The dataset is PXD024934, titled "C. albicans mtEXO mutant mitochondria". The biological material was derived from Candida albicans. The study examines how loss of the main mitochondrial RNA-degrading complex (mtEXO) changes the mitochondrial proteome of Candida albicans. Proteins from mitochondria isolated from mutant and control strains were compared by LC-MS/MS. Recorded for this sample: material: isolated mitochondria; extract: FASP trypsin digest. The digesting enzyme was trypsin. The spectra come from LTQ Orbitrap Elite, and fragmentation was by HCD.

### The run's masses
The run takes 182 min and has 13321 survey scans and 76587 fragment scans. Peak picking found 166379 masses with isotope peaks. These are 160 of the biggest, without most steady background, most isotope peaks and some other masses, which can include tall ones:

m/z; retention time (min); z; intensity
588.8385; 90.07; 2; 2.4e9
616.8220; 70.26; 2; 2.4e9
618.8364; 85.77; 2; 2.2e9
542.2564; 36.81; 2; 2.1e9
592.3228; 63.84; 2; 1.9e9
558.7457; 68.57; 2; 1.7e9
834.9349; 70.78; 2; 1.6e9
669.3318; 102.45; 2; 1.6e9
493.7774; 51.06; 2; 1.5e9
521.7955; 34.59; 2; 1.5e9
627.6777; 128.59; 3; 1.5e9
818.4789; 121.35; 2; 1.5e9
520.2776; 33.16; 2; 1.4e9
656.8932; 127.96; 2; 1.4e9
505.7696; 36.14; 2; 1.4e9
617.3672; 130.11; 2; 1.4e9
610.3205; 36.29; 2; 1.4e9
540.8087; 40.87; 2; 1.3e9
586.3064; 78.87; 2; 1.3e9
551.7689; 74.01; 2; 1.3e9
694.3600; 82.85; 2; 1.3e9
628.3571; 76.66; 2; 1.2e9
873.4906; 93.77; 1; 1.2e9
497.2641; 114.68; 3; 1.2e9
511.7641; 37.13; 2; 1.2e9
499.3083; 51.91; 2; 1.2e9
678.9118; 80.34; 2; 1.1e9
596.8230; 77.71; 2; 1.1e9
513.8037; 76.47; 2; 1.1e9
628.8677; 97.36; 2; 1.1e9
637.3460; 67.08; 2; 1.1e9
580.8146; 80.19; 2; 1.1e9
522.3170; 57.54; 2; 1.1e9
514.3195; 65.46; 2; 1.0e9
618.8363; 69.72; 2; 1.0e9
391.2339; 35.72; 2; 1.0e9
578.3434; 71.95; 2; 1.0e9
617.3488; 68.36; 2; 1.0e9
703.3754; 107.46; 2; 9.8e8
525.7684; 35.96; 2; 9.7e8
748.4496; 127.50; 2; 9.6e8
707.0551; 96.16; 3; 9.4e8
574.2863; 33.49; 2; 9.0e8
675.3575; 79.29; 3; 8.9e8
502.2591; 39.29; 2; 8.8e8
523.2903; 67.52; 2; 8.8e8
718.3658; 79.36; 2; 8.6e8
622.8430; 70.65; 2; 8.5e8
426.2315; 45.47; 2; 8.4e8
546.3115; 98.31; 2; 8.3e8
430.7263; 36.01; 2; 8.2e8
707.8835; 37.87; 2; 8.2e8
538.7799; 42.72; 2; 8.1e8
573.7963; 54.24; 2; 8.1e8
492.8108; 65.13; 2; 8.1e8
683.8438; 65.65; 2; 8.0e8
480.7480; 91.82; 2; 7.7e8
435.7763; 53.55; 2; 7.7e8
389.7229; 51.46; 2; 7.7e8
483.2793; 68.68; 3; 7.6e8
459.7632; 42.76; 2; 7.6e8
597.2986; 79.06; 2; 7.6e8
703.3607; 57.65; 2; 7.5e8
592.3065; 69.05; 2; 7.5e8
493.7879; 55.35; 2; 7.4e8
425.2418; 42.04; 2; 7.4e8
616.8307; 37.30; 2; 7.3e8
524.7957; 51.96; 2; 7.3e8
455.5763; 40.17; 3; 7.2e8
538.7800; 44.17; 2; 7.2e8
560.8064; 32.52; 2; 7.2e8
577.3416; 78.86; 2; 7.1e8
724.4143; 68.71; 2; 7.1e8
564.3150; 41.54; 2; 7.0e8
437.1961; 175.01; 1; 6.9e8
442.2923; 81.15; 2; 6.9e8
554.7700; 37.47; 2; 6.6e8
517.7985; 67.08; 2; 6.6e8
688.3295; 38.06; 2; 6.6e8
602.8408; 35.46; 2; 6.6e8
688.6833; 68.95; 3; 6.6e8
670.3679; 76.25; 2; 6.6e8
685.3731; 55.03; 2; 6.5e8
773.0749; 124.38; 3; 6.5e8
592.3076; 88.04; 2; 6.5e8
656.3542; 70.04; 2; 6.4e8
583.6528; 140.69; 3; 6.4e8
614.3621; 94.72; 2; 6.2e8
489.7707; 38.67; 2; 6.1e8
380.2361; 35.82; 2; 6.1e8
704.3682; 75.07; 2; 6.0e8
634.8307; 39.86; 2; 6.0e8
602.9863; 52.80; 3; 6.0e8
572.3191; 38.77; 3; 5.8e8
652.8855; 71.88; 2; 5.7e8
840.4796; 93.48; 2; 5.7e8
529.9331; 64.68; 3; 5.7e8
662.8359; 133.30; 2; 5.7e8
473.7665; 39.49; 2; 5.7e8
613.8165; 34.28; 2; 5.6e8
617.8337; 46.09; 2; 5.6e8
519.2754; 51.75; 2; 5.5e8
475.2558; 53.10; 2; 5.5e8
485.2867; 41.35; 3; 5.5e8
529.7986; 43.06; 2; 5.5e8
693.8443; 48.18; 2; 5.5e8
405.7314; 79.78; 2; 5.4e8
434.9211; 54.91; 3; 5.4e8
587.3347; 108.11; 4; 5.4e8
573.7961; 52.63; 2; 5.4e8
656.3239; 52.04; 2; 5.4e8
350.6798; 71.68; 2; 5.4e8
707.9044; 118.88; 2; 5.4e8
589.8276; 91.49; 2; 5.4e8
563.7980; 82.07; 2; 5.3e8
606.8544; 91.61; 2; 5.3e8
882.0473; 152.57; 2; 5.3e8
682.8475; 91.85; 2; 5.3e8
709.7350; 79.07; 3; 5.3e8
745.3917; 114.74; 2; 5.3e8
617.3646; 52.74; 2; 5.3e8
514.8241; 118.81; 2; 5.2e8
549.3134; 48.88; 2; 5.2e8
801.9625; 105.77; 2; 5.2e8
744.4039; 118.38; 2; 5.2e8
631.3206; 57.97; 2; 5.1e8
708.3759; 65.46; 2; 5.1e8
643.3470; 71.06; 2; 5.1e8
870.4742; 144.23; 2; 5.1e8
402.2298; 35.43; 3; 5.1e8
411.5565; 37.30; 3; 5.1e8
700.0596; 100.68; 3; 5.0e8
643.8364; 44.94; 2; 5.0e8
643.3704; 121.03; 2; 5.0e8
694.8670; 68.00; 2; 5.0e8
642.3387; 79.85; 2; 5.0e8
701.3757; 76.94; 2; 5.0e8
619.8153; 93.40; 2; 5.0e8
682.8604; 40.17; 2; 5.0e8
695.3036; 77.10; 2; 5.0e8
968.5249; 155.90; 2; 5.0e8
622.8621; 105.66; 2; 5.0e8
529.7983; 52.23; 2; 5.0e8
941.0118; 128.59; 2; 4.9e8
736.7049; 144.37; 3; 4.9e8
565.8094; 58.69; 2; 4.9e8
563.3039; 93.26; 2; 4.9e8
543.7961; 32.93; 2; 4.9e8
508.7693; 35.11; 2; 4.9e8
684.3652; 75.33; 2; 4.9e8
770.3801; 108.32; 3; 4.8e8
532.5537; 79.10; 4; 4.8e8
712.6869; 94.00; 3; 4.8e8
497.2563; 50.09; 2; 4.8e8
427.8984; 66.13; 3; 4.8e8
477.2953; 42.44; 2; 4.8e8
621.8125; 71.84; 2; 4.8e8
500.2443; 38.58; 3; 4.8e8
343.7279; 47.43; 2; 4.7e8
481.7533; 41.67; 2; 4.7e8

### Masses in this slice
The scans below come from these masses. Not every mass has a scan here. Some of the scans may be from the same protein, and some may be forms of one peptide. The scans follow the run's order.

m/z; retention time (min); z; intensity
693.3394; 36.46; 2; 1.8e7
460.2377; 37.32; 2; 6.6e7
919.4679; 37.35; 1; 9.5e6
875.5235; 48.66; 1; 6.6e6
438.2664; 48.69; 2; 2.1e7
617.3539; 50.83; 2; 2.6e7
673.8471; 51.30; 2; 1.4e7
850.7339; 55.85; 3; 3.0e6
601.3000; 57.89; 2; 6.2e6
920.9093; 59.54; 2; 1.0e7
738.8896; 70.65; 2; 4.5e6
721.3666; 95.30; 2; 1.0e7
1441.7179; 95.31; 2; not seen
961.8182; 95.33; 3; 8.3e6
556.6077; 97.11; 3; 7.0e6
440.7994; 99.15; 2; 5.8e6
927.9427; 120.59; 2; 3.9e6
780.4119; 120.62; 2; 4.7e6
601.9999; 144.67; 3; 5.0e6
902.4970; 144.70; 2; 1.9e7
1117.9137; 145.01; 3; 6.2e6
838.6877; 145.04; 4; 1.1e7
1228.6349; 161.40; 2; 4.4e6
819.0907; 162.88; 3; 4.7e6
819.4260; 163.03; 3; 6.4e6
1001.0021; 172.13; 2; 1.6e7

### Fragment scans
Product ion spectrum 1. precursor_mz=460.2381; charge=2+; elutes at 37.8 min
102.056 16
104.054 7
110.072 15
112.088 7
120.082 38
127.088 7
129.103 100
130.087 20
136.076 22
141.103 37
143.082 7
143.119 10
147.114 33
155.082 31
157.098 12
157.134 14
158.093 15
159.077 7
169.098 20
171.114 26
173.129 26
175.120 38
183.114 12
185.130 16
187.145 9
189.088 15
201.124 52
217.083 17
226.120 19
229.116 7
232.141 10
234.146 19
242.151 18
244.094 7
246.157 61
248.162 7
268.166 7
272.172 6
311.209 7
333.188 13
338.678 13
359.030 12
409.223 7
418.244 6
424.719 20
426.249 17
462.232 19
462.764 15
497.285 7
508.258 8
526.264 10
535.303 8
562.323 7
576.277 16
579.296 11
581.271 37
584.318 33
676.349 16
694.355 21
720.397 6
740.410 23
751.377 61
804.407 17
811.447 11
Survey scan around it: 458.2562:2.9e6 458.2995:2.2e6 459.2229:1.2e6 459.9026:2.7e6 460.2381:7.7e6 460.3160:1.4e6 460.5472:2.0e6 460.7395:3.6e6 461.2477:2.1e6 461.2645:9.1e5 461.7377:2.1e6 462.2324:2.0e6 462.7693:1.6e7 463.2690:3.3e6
Interpretation: APGLGYDAR (prob. 99%)
Explained peaks: {"112.088": "immonium R-NH3", "136.076": "immonium Y", "141.103": "a2", "158.093": "y1-NH3", "169.098": "b2", "175.120": "y1", "226.120": "b3", "246.157": "y2", "268.166": "internal PGL", "338.678": "y6-H2O 2+", "424.719": "y8 2+", "581.271": "y5", "676.349": "y6-H2O", "694.355": "y6", "751.377": "y7"}

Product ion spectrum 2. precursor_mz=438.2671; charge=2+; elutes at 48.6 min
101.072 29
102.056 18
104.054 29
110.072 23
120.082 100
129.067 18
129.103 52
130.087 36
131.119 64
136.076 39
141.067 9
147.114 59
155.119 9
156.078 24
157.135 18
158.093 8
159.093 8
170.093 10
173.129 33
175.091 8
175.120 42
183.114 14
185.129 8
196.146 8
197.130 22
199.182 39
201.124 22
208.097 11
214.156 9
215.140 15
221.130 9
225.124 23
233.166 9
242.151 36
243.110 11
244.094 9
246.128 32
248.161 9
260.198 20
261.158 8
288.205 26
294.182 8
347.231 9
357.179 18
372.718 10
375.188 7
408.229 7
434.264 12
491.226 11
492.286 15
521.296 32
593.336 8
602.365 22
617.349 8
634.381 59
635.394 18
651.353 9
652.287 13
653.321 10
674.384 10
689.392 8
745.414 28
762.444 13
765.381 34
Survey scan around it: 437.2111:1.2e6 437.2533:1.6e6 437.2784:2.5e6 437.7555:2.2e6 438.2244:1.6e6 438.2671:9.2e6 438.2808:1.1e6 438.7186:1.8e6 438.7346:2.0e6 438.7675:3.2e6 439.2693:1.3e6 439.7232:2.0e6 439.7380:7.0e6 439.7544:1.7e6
Interpretation: LQLSSSIK (prob. 99%)
Explained peaks: {"101.072": "immonium Q", "129.103": "y1-H2O", "130.087": "y1-NH3", "147.114": "y1", "214.156": "a2", "225.124": "b2-NH3", "242.151": "b2", "260.198": "y2", "347.231": "y3", "372.718": "y7-H2O 2+", "375.188": "internal LSSS", "434.264": "y4", "521.296": "y5", "617.349": "y6-NH3", "634.381": "y6", "745.414": "y7-NH3", "762.444": "y7"}

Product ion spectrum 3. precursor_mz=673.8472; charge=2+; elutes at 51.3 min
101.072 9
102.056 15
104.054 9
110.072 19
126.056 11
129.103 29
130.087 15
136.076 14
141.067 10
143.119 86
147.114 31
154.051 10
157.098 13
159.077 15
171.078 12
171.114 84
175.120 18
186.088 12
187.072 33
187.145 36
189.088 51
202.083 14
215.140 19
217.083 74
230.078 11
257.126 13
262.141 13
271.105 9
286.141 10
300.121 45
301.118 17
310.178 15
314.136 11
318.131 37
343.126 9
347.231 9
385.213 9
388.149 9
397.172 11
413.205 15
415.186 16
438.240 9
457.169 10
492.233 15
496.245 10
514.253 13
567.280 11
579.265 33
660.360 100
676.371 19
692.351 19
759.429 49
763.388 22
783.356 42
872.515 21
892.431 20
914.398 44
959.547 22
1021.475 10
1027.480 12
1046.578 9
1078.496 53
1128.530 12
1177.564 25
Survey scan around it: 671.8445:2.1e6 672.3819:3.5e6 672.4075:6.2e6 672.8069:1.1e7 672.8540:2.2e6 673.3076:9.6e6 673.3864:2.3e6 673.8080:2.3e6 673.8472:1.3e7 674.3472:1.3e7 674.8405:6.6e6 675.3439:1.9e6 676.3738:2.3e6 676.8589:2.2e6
Interpretation: ADNSSIVPTDTVK (prob. 99%)
Explained peaks: {"129.103": "y1-H2O", "130.087": "y1-NH3", "147.114": "y1", "159.077": "a2", "187.072": "b2", "301.118": "b3", "314.136": "internal PTD", "347.231": "y3", "388.149": "b4", "413.205": "internal VPTD", "415.186": "internal PTDT", "457.169": "b5-H2O", "514.253": "internal PTDTV", "660.360": "y6", "759.429": "y7", "872.515": "y8", "959.547": "y9", "1046.578": "y10"}
Probable second peptide in the scan: SETLMSEEQYK [z=2] - b2 217.083, y2 310.178, b3 318.131, y3 438.240, y4 567.280, y6 783.356, y7 914.398, y8 1027.480, y9 1128.530

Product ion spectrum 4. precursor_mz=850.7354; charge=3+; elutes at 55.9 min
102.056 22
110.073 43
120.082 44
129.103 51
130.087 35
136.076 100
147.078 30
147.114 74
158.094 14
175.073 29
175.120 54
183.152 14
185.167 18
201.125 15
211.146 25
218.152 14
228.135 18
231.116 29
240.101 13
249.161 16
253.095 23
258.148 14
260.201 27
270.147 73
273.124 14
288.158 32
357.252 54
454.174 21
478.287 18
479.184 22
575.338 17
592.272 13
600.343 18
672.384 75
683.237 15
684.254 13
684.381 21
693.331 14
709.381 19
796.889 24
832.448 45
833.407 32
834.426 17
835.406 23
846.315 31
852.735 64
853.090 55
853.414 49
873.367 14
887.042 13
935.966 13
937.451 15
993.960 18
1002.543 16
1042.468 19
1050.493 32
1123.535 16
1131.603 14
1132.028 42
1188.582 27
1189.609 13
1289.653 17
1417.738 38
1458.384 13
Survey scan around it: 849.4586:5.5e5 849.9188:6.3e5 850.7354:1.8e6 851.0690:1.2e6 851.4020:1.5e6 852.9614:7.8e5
Interpretation: SSIYNDSNHDPTTFENKNEPIK (prob. 90%)
Explained peaks: {"102.056": "immonium E", "110.073": "immonium H", "120.082": "immonium F", "129.103": "y1-H2O", "130.087": "y1-NH3", "136.076": "immonium Y", "147.078": "a2", "147.114": "y1", "175.073": "b2", "183.152": "internal PI-CO", "201.125": "internal SI", "211.146": "internal PI", "253.095": "internal HD", "260.201": "y2", "270.147": "b3-H2O", "288.158": "b3", "357.252": "y3", "454.174": "internal DSNH", "600.343": "y5", "709.381": "y12 2+", "835.406": "y14 2+", "935.966": "y16 2+", "1050.493": "y18 2+", "1123.535": "y19-NH3 2+", "1132.028": "y19 2+", "1188.582": "y20 2+", "1417.738": "y12"}

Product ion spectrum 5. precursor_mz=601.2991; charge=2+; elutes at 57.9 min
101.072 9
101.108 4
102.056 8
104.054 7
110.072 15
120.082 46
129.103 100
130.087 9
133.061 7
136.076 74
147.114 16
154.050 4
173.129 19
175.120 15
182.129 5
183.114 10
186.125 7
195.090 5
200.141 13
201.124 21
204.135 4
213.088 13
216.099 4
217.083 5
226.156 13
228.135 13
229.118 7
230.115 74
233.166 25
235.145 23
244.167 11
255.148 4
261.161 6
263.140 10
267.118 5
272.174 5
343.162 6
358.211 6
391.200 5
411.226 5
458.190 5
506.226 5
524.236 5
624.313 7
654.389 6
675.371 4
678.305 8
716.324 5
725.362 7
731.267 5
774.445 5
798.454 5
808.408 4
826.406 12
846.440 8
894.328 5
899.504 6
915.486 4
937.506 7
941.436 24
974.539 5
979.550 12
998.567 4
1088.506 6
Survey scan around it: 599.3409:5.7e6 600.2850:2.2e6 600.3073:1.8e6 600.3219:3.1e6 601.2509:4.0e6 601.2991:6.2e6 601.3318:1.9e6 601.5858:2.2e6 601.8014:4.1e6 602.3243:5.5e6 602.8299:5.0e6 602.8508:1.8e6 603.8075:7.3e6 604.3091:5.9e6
Interpretation: LFDTTYNTAR (prob. 99%)
Explained peaks: {"120.082": "immonium F", "136.076": "immonium Y", "175.120": "y1", "233.166": "a2", "261.161": "b2", "624.313": "y5", "725.362": "y6", "826.406": "y7", "941.436": "y8", "1088.506": "y9"}

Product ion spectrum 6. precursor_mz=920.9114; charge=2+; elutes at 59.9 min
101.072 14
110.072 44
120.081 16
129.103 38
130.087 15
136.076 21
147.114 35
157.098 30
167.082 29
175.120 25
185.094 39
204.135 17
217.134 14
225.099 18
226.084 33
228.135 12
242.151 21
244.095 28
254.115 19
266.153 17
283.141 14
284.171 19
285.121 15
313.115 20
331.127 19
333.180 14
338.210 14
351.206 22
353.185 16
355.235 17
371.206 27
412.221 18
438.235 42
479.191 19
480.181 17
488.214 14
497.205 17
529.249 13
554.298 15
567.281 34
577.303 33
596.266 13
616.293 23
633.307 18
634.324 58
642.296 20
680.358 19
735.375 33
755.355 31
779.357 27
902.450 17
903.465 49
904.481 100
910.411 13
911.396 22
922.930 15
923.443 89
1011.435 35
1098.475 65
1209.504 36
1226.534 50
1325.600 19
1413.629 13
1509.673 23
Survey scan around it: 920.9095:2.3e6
Interpretation: ENSPSVQSTMYNMSHK isolated at M+1 (prob. 99%)
Explained peaks: {"101.072": "immonium Q", "110.072": "immonium H", "129.103": "y1-H2O", "130.087": "y1-NH3", "136.076": "immonium Y", "147.114": "y1", "226.084": "b2-H2O", "244.095": "b2", "284.171": "y2", "313.115": "b3-H2O", "331.127": "b3", "371.206": "y3", "412.221": "internal PSVQ", "497.205": "b5-H2O", "596.266": "b6-H2O", "616.293": "y5", "755.355": "y13 2+", "779.357": "y6", "910.411": "y7", "911.396": "parent-H2O 2+", "1011.435": "y8", "1098.475": "y9", "1209.504": "y10-NH3", "1226.534": "y10", "1325.600": "y11", "1509.673": "y13"}

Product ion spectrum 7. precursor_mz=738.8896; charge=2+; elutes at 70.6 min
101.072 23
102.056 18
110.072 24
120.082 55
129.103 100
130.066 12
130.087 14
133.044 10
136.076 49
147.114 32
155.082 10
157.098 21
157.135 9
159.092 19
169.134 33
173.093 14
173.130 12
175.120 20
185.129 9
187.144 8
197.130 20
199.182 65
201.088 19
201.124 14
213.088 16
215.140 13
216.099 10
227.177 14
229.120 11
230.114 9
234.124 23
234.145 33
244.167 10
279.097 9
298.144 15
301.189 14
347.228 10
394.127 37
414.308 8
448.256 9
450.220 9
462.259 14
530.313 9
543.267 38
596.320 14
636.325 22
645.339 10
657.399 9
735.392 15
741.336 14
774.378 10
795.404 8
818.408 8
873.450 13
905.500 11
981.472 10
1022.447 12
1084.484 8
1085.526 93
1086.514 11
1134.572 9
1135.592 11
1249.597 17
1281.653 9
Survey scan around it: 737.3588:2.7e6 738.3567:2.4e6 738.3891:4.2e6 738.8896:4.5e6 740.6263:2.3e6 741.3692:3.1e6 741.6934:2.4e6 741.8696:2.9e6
Interpretation: LIDNDGLVSVESSK isolated at M+1 (prob. 99%)
Explained peaks: {"102.056": "immonium E", "129.103": "y1-H2O", "130.087": "y1-NH3", "147.114": "y1", "199.182": "a2", "227.177": "b2", "234.145": "y2", "450.220": "y4", "636.325": "y6", "735.392": "y7", "905.500": "y9", "1134.572": "y11", "1249.597": "y12"}

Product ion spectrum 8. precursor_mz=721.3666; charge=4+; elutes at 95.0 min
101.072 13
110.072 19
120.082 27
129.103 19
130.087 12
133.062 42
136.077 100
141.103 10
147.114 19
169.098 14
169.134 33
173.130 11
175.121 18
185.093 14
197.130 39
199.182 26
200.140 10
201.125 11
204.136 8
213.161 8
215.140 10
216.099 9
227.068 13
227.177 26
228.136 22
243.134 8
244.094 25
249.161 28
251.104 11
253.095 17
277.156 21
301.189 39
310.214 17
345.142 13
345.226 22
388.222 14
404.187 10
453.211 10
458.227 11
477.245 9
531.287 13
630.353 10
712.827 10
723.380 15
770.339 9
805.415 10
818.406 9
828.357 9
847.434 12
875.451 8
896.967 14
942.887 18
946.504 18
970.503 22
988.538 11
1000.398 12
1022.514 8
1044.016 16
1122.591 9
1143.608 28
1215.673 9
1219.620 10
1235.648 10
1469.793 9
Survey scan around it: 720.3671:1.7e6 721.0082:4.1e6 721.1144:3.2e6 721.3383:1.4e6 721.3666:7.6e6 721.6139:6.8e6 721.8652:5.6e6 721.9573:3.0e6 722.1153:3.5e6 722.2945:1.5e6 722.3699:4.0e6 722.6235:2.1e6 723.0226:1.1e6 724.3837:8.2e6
Interpretation: DQPVLLEPSSAHRDEDYSVIEISPGK isolated at M+1 (prob. 90%)
Explained peaks: {"101.072": "immonium Q", "110.072": "immonium H", "129.103": "y1-H2O", "130.087": "y1-NH3", "136.077": "immonium Y", "147.114": "y1", "204.136": "y2", "216.099": "a2", "227.068": "b2-NH3", "244.094": "b2", "301.189": "y3", "310.214": "internal PVL", "388.222": "y4", "630.353": "y6", "875.451": "b8-NH3", "1044.016": "y19 2+"}

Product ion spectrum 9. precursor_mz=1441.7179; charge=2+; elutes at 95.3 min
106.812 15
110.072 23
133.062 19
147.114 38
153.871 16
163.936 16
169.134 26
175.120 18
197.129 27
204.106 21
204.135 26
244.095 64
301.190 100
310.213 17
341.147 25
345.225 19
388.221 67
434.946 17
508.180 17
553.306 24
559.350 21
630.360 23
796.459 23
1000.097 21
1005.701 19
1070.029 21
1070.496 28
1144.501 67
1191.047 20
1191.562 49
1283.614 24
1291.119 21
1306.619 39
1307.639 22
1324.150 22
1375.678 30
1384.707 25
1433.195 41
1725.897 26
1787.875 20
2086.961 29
Interpretation: DQPVLLEPSSAHRDEDYSVIEISPGK isolated at M+1 (prob. 90%)
Explained peaks: {"110.072": "immonium H", "147.114": "y1", "204.135": "y2", "244.095": "b2", "301.190": "y3", "310.213": "internal PVL", "341.147": "b3", "388.221": "y4", "553.306": "b5", "1291.119": "b23 2+"}

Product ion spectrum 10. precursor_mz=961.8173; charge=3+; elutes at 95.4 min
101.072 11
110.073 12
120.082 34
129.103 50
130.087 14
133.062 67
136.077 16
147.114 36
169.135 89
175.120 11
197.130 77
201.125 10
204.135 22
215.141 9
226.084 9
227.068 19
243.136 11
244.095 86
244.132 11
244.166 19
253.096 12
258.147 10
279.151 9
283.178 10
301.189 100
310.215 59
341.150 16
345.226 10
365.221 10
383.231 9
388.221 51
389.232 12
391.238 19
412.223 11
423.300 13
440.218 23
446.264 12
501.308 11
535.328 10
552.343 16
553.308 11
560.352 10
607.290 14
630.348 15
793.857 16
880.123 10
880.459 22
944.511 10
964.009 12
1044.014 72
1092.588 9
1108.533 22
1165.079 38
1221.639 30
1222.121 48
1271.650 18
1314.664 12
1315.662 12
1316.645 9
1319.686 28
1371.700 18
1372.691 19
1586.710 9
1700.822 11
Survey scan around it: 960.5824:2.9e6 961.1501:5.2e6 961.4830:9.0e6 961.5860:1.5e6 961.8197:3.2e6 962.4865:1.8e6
Interpretation: DQPVLLEPSSAHRDEDYSVIEISPGK isolated at M+2 (prob. 99%)
Explained peaks: {"101.072": "immonium Q", "110.073": "immonium H", "129.103": "y1-H2O", "130.087": "y1-NH3", "136.077": "immonium Y", "147.114": "y1", "169.135": "internal PV-CO", "197.130": "internal PV", "201.125": "internal IS", "204.135": "y2", "215.141": "internal LE-CO", "226.084": "b2-H2O", "227.068": "b2-NH3", "243.136": "internal LE", "244.095": "b2", "283.178": "y3-H2O", "301.189": "y3", "310.215": "internal PVL", "341.150": "b3", "388.221": "y4", "412.223": "a4", "423.300": "internal PVLL", "440.218": "b4", "501.308": "y5", "552.343": "internal PVLLE", "553.308": "b5", "630.348": "y6", "880.123": "y24 3+", "880.459": "y24 3+ M+1", "1044.014": "y19 2+", "1092.588": "y10", "1108.533": "y20 2+", "1165.079": "y21 2+", "1319.686": "y24 2+"}

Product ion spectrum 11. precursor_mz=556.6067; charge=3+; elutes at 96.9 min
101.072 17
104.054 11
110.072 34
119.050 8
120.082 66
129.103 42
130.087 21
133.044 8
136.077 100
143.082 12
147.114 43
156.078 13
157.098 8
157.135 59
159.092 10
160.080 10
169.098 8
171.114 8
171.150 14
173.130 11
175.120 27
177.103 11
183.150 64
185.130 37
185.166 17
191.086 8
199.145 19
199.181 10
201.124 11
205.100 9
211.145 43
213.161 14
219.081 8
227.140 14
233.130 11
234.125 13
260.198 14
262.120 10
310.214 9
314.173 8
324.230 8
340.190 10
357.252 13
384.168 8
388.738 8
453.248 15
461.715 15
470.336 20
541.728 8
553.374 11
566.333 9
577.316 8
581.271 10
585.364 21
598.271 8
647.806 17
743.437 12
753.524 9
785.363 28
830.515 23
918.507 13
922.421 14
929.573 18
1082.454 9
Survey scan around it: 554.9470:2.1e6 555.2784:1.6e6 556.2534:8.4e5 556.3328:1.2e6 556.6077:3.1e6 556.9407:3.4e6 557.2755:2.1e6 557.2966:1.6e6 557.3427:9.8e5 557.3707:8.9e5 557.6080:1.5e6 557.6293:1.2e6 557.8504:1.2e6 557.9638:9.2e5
Interpretation: YPIVLC(cam)HGFSGFDR (prob. 99%)
Explained peaks: {"110.072": "immonium H", "120.082": "immonium F", "133.044": "immonium C(cam)", "136.077": "immonium Y", "175.120": "y1", "233.130": "a2", "310.214": "internal PIV", "461.715": "y8 2+", "541.728": "y9 2+", "581.271": "y5", "598.271": "y10 2+", "647.806": "y11 2+", "785.363": "y7", "922.421": "y8", "1082.454": "y9"}

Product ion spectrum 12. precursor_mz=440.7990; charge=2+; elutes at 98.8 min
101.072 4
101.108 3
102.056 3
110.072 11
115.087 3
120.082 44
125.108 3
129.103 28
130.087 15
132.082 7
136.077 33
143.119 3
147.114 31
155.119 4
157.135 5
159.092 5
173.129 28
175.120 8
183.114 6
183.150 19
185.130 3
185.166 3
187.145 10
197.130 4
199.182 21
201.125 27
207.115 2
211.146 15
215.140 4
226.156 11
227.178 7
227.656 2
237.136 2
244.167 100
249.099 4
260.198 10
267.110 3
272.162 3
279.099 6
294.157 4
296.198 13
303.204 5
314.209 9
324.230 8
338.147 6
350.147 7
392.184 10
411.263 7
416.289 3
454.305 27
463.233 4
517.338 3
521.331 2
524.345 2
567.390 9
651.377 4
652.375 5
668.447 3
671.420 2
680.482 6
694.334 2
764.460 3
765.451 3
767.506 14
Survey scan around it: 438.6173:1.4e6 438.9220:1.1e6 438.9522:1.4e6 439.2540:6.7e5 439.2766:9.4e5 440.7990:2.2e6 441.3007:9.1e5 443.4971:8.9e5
Interpretation: LSLLPIPK (prob. 99%)
Explained peaks: {"101.108": "immonium K", "129.103": "y1-H2O", "130.087": "y1-NH3", "147.114": "y1", "173.129": "a2", "183.114": "b2-H2O", "183.150": "internal LP-CO", "199.182": "internal LL-CO", "201.125": "b2", "211.146": "internal LP", "226.156": "y2-H2O", "227.178": "internal LL", "227.656": "y4 2+", "244.167": "y2", "296.198": "b3-H2O", "314.209": "b3", "324.230": "internal LLP", "411.263": "internal SLLP", "454.305": "y4", "524.345": "b5", "567.390": "y5", "767.506": "y7"}

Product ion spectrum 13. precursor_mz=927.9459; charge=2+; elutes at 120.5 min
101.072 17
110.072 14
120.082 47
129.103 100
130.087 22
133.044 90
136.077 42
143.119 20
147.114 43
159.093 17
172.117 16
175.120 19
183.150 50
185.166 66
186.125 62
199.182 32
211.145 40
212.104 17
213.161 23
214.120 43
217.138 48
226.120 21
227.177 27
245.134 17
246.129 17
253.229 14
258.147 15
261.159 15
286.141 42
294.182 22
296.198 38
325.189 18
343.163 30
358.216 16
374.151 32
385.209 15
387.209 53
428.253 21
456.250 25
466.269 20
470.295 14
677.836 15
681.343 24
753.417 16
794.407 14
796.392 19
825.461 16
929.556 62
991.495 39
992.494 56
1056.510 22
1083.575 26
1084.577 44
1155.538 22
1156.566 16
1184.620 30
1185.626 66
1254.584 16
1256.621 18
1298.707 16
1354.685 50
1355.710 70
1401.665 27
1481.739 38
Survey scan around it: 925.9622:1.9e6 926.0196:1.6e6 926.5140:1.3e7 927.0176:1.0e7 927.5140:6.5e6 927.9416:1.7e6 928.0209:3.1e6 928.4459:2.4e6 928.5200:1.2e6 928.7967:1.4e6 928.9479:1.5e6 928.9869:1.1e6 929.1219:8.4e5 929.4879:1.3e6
Interpretation: NVC(cam)PQSIFDLTTSNMK (prob. 90%)
Explained peaks: {"101.072": "immonium Q", "120.082": "immonium F", "129.103": "y1-H2O", "130.087": "y1-NH3", "133.044": "immonium C(cam)", "147.114": "y1", "186.125": "a2", "214.120": "b2", "374.151": "b3", "794.407": "y7", "1056.510": "y9", "1256.621": "y11", "1481.739": "y13"}

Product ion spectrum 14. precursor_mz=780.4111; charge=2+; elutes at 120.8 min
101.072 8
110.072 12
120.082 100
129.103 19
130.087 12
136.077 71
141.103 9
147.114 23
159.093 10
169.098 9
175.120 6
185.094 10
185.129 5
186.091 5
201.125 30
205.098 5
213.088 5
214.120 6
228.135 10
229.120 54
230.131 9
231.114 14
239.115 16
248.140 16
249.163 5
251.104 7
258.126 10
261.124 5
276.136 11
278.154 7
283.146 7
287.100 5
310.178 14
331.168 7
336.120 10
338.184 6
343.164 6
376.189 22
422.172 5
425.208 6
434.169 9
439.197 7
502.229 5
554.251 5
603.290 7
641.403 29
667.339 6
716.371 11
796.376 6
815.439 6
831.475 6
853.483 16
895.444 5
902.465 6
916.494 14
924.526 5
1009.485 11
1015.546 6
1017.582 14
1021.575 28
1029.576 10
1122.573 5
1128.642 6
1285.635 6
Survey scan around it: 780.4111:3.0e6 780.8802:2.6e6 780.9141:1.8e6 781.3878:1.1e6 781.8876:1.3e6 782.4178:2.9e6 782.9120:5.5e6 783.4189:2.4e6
Interpretation: DLFYPAPDPNGLIK (prob. 99%)
Explained peaks: {"120.082": "immonium F", "129.103": "y1-H2O", "130.087": "y1-NH3", "136.077": "immonium Y", "141.103": "internal PA-CO", "147.114": "y1", "169.098": "internal PA", "185.094": "internal PD-CO", "201.125": "a2", "213.088": "internal PD", "229.120": "b2", "261.124": "internal YP", "376.189": "b3", "641.403": "y6", "853.483": "y8", "924.526": "y9", "1021.575": "y10"}
Probable second peptide in the scan: QFYINVELEDYK [z=2] - b2 276.136, y2 310.178, y3 425.208, y4 554.251, y5 667.339, y6 796.376, y7 895.444, y8 1009.485, y9 1122.573, y10 1285.635

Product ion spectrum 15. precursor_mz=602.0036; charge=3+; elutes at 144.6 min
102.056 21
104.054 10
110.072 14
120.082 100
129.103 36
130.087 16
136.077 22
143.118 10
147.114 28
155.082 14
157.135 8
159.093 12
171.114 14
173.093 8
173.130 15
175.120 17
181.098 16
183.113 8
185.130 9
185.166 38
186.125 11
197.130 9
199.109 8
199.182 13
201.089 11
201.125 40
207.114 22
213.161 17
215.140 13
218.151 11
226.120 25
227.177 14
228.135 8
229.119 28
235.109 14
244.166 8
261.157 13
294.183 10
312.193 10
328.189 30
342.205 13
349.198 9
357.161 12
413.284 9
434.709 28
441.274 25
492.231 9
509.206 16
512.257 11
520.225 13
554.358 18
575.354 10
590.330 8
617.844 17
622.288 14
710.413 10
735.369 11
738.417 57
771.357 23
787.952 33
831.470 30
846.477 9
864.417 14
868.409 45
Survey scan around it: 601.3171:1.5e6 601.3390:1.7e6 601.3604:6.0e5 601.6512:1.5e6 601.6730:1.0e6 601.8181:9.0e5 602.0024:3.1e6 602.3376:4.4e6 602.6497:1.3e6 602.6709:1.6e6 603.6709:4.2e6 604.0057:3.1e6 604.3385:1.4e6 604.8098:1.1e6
Interpretation: LVDILPTLAPGAMYMAK (prob. 90%)
Explained peaks: {"104.054": "immonium M", "129.103": "y1-H2O", "130.087": "y1-NH3", "136.077": "immonium Y", "147.114": "y1", "185.166": "a2", "201.125": "y2-NH3", "213.161": "b2", "218.151": "y2", "226.120": "internal APG", "294.183": "internal LPT-H2O", "312.193": "internal LPT", "328.189": "b3", "342.205": "internal DIL", "357.161": "internal PGAM", "434.709": "y8 2+", "441.274": "b4", "512.257": "y4", "520.225": "internal PGAMY", "554.358": "b5", "771.357": "y7", "868.409": "y8"}

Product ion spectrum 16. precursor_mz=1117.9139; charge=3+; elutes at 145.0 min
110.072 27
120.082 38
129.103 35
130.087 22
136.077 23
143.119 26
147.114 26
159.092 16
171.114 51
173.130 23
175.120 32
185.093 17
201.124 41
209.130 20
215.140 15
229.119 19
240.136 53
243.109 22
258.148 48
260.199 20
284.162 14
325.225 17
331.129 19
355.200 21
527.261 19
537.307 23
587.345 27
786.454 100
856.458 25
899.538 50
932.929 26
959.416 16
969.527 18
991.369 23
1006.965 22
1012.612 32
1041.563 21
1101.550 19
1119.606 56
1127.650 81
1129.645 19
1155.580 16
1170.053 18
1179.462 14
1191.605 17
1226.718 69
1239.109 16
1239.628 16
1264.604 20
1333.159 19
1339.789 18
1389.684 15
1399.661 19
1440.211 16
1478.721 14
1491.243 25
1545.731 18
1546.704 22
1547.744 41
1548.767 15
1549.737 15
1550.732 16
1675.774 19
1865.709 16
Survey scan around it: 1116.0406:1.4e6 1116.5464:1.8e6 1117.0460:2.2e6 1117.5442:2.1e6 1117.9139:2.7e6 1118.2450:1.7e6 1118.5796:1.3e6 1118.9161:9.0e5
Interpretation: VASLTTISTPHHGSEC(cam)ADFIVDLIGNNQILK isolated at M+1 (prob. 99%)
Explained peaks: {"110.072": "immonium H", "120.082": "immonium F", "129.103": "y1-H2O", "130.087": "y1-NH3", "143.119": "a2", "147.114": "y1", "171.114": "b2", "173.130": "internal SL-CO", "201.124": "internal SL", "215.140": "internal LT", "229.119": "internal DL", "240.136": "b3-H2O", "243.109": "internal NQ", "258.148": "b3", "260.199": "y2", "786.454": "y7", "899.538": "y8", "932.929": "b18 2+", "1012.612": "y9", "1127.650": "y10", "1170.053": "b22 2+", "1226.718": "y11", "1239.109": "y22 2+", "1333.159": "y24 2+", "1339.789": "y12", "1389.684": "b14", "1440.211": "y26 2+"}

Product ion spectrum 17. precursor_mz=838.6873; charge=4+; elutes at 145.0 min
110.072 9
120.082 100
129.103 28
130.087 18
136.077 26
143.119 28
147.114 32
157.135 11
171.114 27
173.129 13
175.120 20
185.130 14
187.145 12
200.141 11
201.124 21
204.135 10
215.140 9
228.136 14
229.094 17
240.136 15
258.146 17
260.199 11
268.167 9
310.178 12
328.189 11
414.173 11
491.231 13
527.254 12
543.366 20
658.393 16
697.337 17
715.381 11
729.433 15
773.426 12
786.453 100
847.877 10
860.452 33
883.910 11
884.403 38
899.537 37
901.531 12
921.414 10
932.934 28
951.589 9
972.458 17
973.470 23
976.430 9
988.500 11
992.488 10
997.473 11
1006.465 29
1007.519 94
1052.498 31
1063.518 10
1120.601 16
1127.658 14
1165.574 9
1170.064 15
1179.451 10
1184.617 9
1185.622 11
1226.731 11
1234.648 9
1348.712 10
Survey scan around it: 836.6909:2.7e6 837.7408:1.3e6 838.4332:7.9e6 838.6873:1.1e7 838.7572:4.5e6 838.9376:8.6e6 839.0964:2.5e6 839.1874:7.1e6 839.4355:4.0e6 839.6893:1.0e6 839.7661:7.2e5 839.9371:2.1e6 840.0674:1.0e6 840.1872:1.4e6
Interpretation: VASLTTISTPHHGSEC(cam)ADFIVDLIGNNQILK isolated at M+1 (prob. 90%)
Explained peaks: {"110.072": "immonium H", "120.082": "immonium F", "129.103": "y1-H2O", "130.087": "y1-NH3", "143.119": "a2", "147.114": "y1", "171.114": "b2", "173.129": "internal SL-CO", "187.145": "y3 2+", "201.124": "internal SL", "215.140": "internal LT", "229.094": "internal NN", "240.136": "b3-H2O", "258.146": "b3", "260.199": "y2", "328.189": "internal IVD", "414.173": "internal GNNQ", "729.433": "y6", "786.453": "y7", "899.537": "y8", "932.934": "b18 2+", "997.473": "b19-H2O 2+", "1006.465": "b19 2+", "1127.658": "y10", "1170.064": "b22 2+", "1226.731": "y11"}

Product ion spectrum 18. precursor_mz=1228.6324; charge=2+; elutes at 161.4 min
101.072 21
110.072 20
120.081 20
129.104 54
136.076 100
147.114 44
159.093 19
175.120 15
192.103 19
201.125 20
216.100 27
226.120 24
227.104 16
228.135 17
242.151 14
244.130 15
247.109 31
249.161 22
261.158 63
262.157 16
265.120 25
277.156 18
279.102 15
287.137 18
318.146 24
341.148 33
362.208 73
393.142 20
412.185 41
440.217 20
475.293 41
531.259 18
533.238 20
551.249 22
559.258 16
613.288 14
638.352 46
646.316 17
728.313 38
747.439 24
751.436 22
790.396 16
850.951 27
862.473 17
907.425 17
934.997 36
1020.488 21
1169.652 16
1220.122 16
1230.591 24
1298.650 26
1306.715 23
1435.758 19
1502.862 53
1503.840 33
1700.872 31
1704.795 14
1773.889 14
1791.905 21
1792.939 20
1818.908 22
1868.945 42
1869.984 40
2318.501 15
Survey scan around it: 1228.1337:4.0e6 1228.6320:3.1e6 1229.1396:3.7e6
Interpretation: YTASQIENIEHFLSAIYLTNK isolated at M+1 (prob. 95%)
Explained peaks: {"101.072": "immonium Q", "110.072": "immonium H", "120.081": "immonium F", "129.104": "y1-H2O", "136.076": "immonium Y", "147.114": "y1", "201.125": "internal LS", "216.100": "internal SQ", "228.135": "internal NI", "242.151": "internal QI", "244.130": "y2-NH3", "247.109": "b2-H2O", "249.161": "internal IY-CO", "261.158": "y2", "265.120": "b2", "277.156": "internal IY", "287.137": "internal ASQ", "318.146": "b3-H2O", "362.208": "y3", "475.293": "y4", "533.238": "b5-H2O", "551.249": "b5", "638.352": "y5", "646.316": "b6-H2O", "751.436": "y6", "907.425": "b8", "1020.488": "b9", "1169.652": "y10", "1306.715": "y11", "1435.758": "y12", "1704.795": "b15", "1773.889": "y15-H2O", "1791.905": "y15"}

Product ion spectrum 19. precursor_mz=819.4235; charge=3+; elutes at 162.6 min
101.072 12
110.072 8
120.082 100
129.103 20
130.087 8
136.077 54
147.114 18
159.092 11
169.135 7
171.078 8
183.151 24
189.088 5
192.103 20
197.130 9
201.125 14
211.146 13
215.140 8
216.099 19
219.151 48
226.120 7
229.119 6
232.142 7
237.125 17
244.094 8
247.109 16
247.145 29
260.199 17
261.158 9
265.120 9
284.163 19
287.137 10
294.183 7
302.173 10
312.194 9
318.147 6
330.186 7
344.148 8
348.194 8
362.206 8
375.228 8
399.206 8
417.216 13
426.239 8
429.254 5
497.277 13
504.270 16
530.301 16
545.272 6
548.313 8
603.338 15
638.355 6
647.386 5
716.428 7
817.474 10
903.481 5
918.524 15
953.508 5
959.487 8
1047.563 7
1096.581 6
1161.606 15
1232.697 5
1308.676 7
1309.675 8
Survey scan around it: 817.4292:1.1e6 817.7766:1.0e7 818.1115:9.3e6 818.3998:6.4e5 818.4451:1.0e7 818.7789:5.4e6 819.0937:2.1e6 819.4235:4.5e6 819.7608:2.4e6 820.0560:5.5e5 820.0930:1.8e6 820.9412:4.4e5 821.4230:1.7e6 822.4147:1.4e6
Interpretation: YTASQIEN(deam)IEHFLSAIYLTNK (prob. 70%)
Explained peaks: {"101.072": "immonium Q", "110.072": "immonium H", "120.082": "immonium F", "129.103": "y1-H2O", "130.087": "y1-NH3", "136.077": "immonium Y", "147.114": "y1", "237.125": "a2", "247.109": "b2-H2O", "261.158": "y2", "265.120": "b2", "287.137": "internal ASQ", "318.147": "b3-H2O", "330.186": "internal FLS-H2O", "348.194": "internal FLS", "362.206": "y3", "638.355": "y5", "953.508": "y16 2+", "1096.581": "y19 2+"}

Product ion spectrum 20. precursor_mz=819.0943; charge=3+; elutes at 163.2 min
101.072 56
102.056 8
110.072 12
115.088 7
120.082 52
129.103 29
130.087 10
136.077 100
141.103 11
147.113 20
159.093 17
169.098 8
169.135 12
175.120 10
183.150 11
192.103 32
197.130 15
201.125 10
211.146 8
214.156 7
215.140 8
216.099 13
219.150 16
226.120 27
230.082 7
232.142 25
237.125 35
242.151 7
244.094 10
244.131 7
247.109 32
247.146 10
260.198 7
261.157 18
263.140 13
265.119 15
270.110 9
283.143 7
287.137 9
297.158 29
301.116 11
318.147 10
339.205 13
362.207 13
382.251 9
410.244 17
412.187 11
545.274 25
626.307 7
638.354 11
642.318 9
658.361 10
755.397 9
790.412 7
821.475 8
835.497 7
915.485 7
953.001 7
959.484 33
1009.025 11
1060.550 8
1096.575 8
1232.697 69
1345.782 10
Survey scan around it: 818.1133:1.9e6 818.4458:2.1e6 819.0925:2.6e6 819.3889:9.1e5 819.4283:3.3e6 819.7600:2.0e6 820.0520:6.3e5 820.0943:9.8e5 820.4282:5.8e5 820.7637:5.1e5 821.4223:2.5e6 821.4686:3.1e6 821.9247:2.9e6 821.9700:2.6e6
Interpretation: YTASQIENIEHFLSAIYLTNK (prob. 90%)
Explained peaks: {"101.072": "immonium Q", "102.056": "immonium E", "110.072": "immonium H", "120.082": "immonium F", "129.103": "y1-H2O", "130.087": "y1-NH3", "136.077": "immonium Y", "147.113": "y1", "237.125": "a2", "244.131": "y2-NH3", "247.109": "b2-H2O", "261.157": "y2", "265.119": "b2", "287.137": "internal ASQ", "318.147": "b3-H2O", "362.207": "y3", "638.354": "y5", "1060.550": "y18 2+"}

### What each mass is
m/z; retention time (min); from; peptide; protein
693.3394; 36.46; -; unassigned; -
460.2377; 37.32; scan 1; APGLGYDAR; Mitochondrial transcription factor 1 (Q5ALP7)
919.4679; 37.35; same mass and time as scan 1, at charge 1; APGLGYDAR; Mitochondrial transcription factor 1 (Q5ALP7)
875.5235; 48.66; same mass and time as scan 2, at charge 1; LQLSSSIK; Uricase (Q5ACV3)
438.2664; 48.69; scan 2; LQLSSSIK; Uricase (Q5ACV3)
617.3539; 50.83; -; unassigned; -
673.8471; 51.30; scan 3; ADNSSIVPTDTVK; Uricase (Q5ACV3)
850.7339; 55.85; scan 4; SSIYNDSNHDPTTFENKNEPIK; Triglyceride lipase (Q5AI09)
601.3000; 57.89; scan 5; LFDTTYNTAR; Uricase (Q5ACV3)
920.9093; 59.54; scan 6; ENSPSVQSTMYNMSHK isolated at M+1; Uricase (Q5ACV3)
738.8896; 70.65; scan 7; LIDNDGLVSVESSK isolated at M+1; Triglyceride lipase (Q5AI09)
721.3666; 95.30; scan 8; DQPVLLEPSSAHRDEDYSVIEISPGK isolated at M+1; Mitochondrial transcription factor 1 (Q5ALP7)
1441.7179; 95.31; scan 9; DQPVLLEPSSAHRDEDYSVIEISPGK isolated at M+1; Mitochondrial transcription factor 1 (Q5ALP7)
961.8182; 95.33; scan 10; DQPVLLEPSSAHRDEDYSVIEISPGK isolated at M+2; Mitochondrial transcription factor 1 (Q5ALP7)
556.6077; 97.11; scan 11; YPIVLC(cam)HGFSGFDR; Triglyceride lipase (Q5AI09)
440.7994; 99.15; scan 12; LSLLPIPK; Triglyceride lipase (Q5AI09)
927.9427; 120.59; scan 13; NVC(cam)PQSIFDLTTSNMK; Triglyceride lipase (Q5AI09)
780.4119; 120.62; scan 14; DLFYPAPDPNGLIK; Uricase (Q5ACV3)
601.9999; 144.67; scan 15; LVDILPTLAPGAMYMAK; Mitochondrial transcription factor 1 (Q5ALP7)
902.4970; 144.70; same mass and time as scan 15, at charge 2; LVDILPTLAPGAMYMAK; Mitochondrial transcription factor 1 (Q5ALP7)
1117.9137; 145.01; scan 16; VASLTTISTPHHGSEC(cam)ADFIVDLIGNNQILK isolated at M+1; Triglyceride lipase (Q5AI09)
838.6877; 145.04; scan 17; VASLTTISTPHHGSEC(cam)ADFIVDLIGNNQILK isolated at M+1; Triglyceride lipase (Q5AI09)
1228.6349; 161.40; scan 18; YTASQIENIEHFLSAIYLTNK isolated at M+1; Mitochondrial transcription factor 1 (Q5ALP7)
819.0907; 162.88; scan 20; YTASQIENIEHFLSAIYLTNK; Mitochondrial transcription factor 1 (Q5ALP7)
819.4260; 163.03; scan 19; YTASQIEN(deam)IEHFLSAIYLTNK (uncertain); Mitochondrial transcription factor 1 (Q5ALP7), if the peptide is right
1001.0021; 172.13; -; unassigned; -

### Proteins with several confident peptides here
- Scans 1, 8, 9, 10, 15, 18 and 20: 4 peptides of Mitochondrial transcription factor 1 (CAALFM_C202120WA, Q5ALP7). These scans cover residues 228-236, 241-287 and 289-305 of its 351 residues. Scan 19 may belong here too.
- Scans 2, 3, 5, 6 and 14: 5 peptides of Uricase (CAALFM_C200180CA, Q5ACV3). These scans cover residues 52-64, 144-151, 209-218, 228-243 and 278-291 of its 303 residues.
- Scans 4, 7, 11, 12, 13, 16 and 17: 6 peptides of Triglyceride lipase (CAALFM_C103430WA, Q5AI09). These scans cover residues 41-62, 135-156, 185-231 and 282-295 of its 351 residues.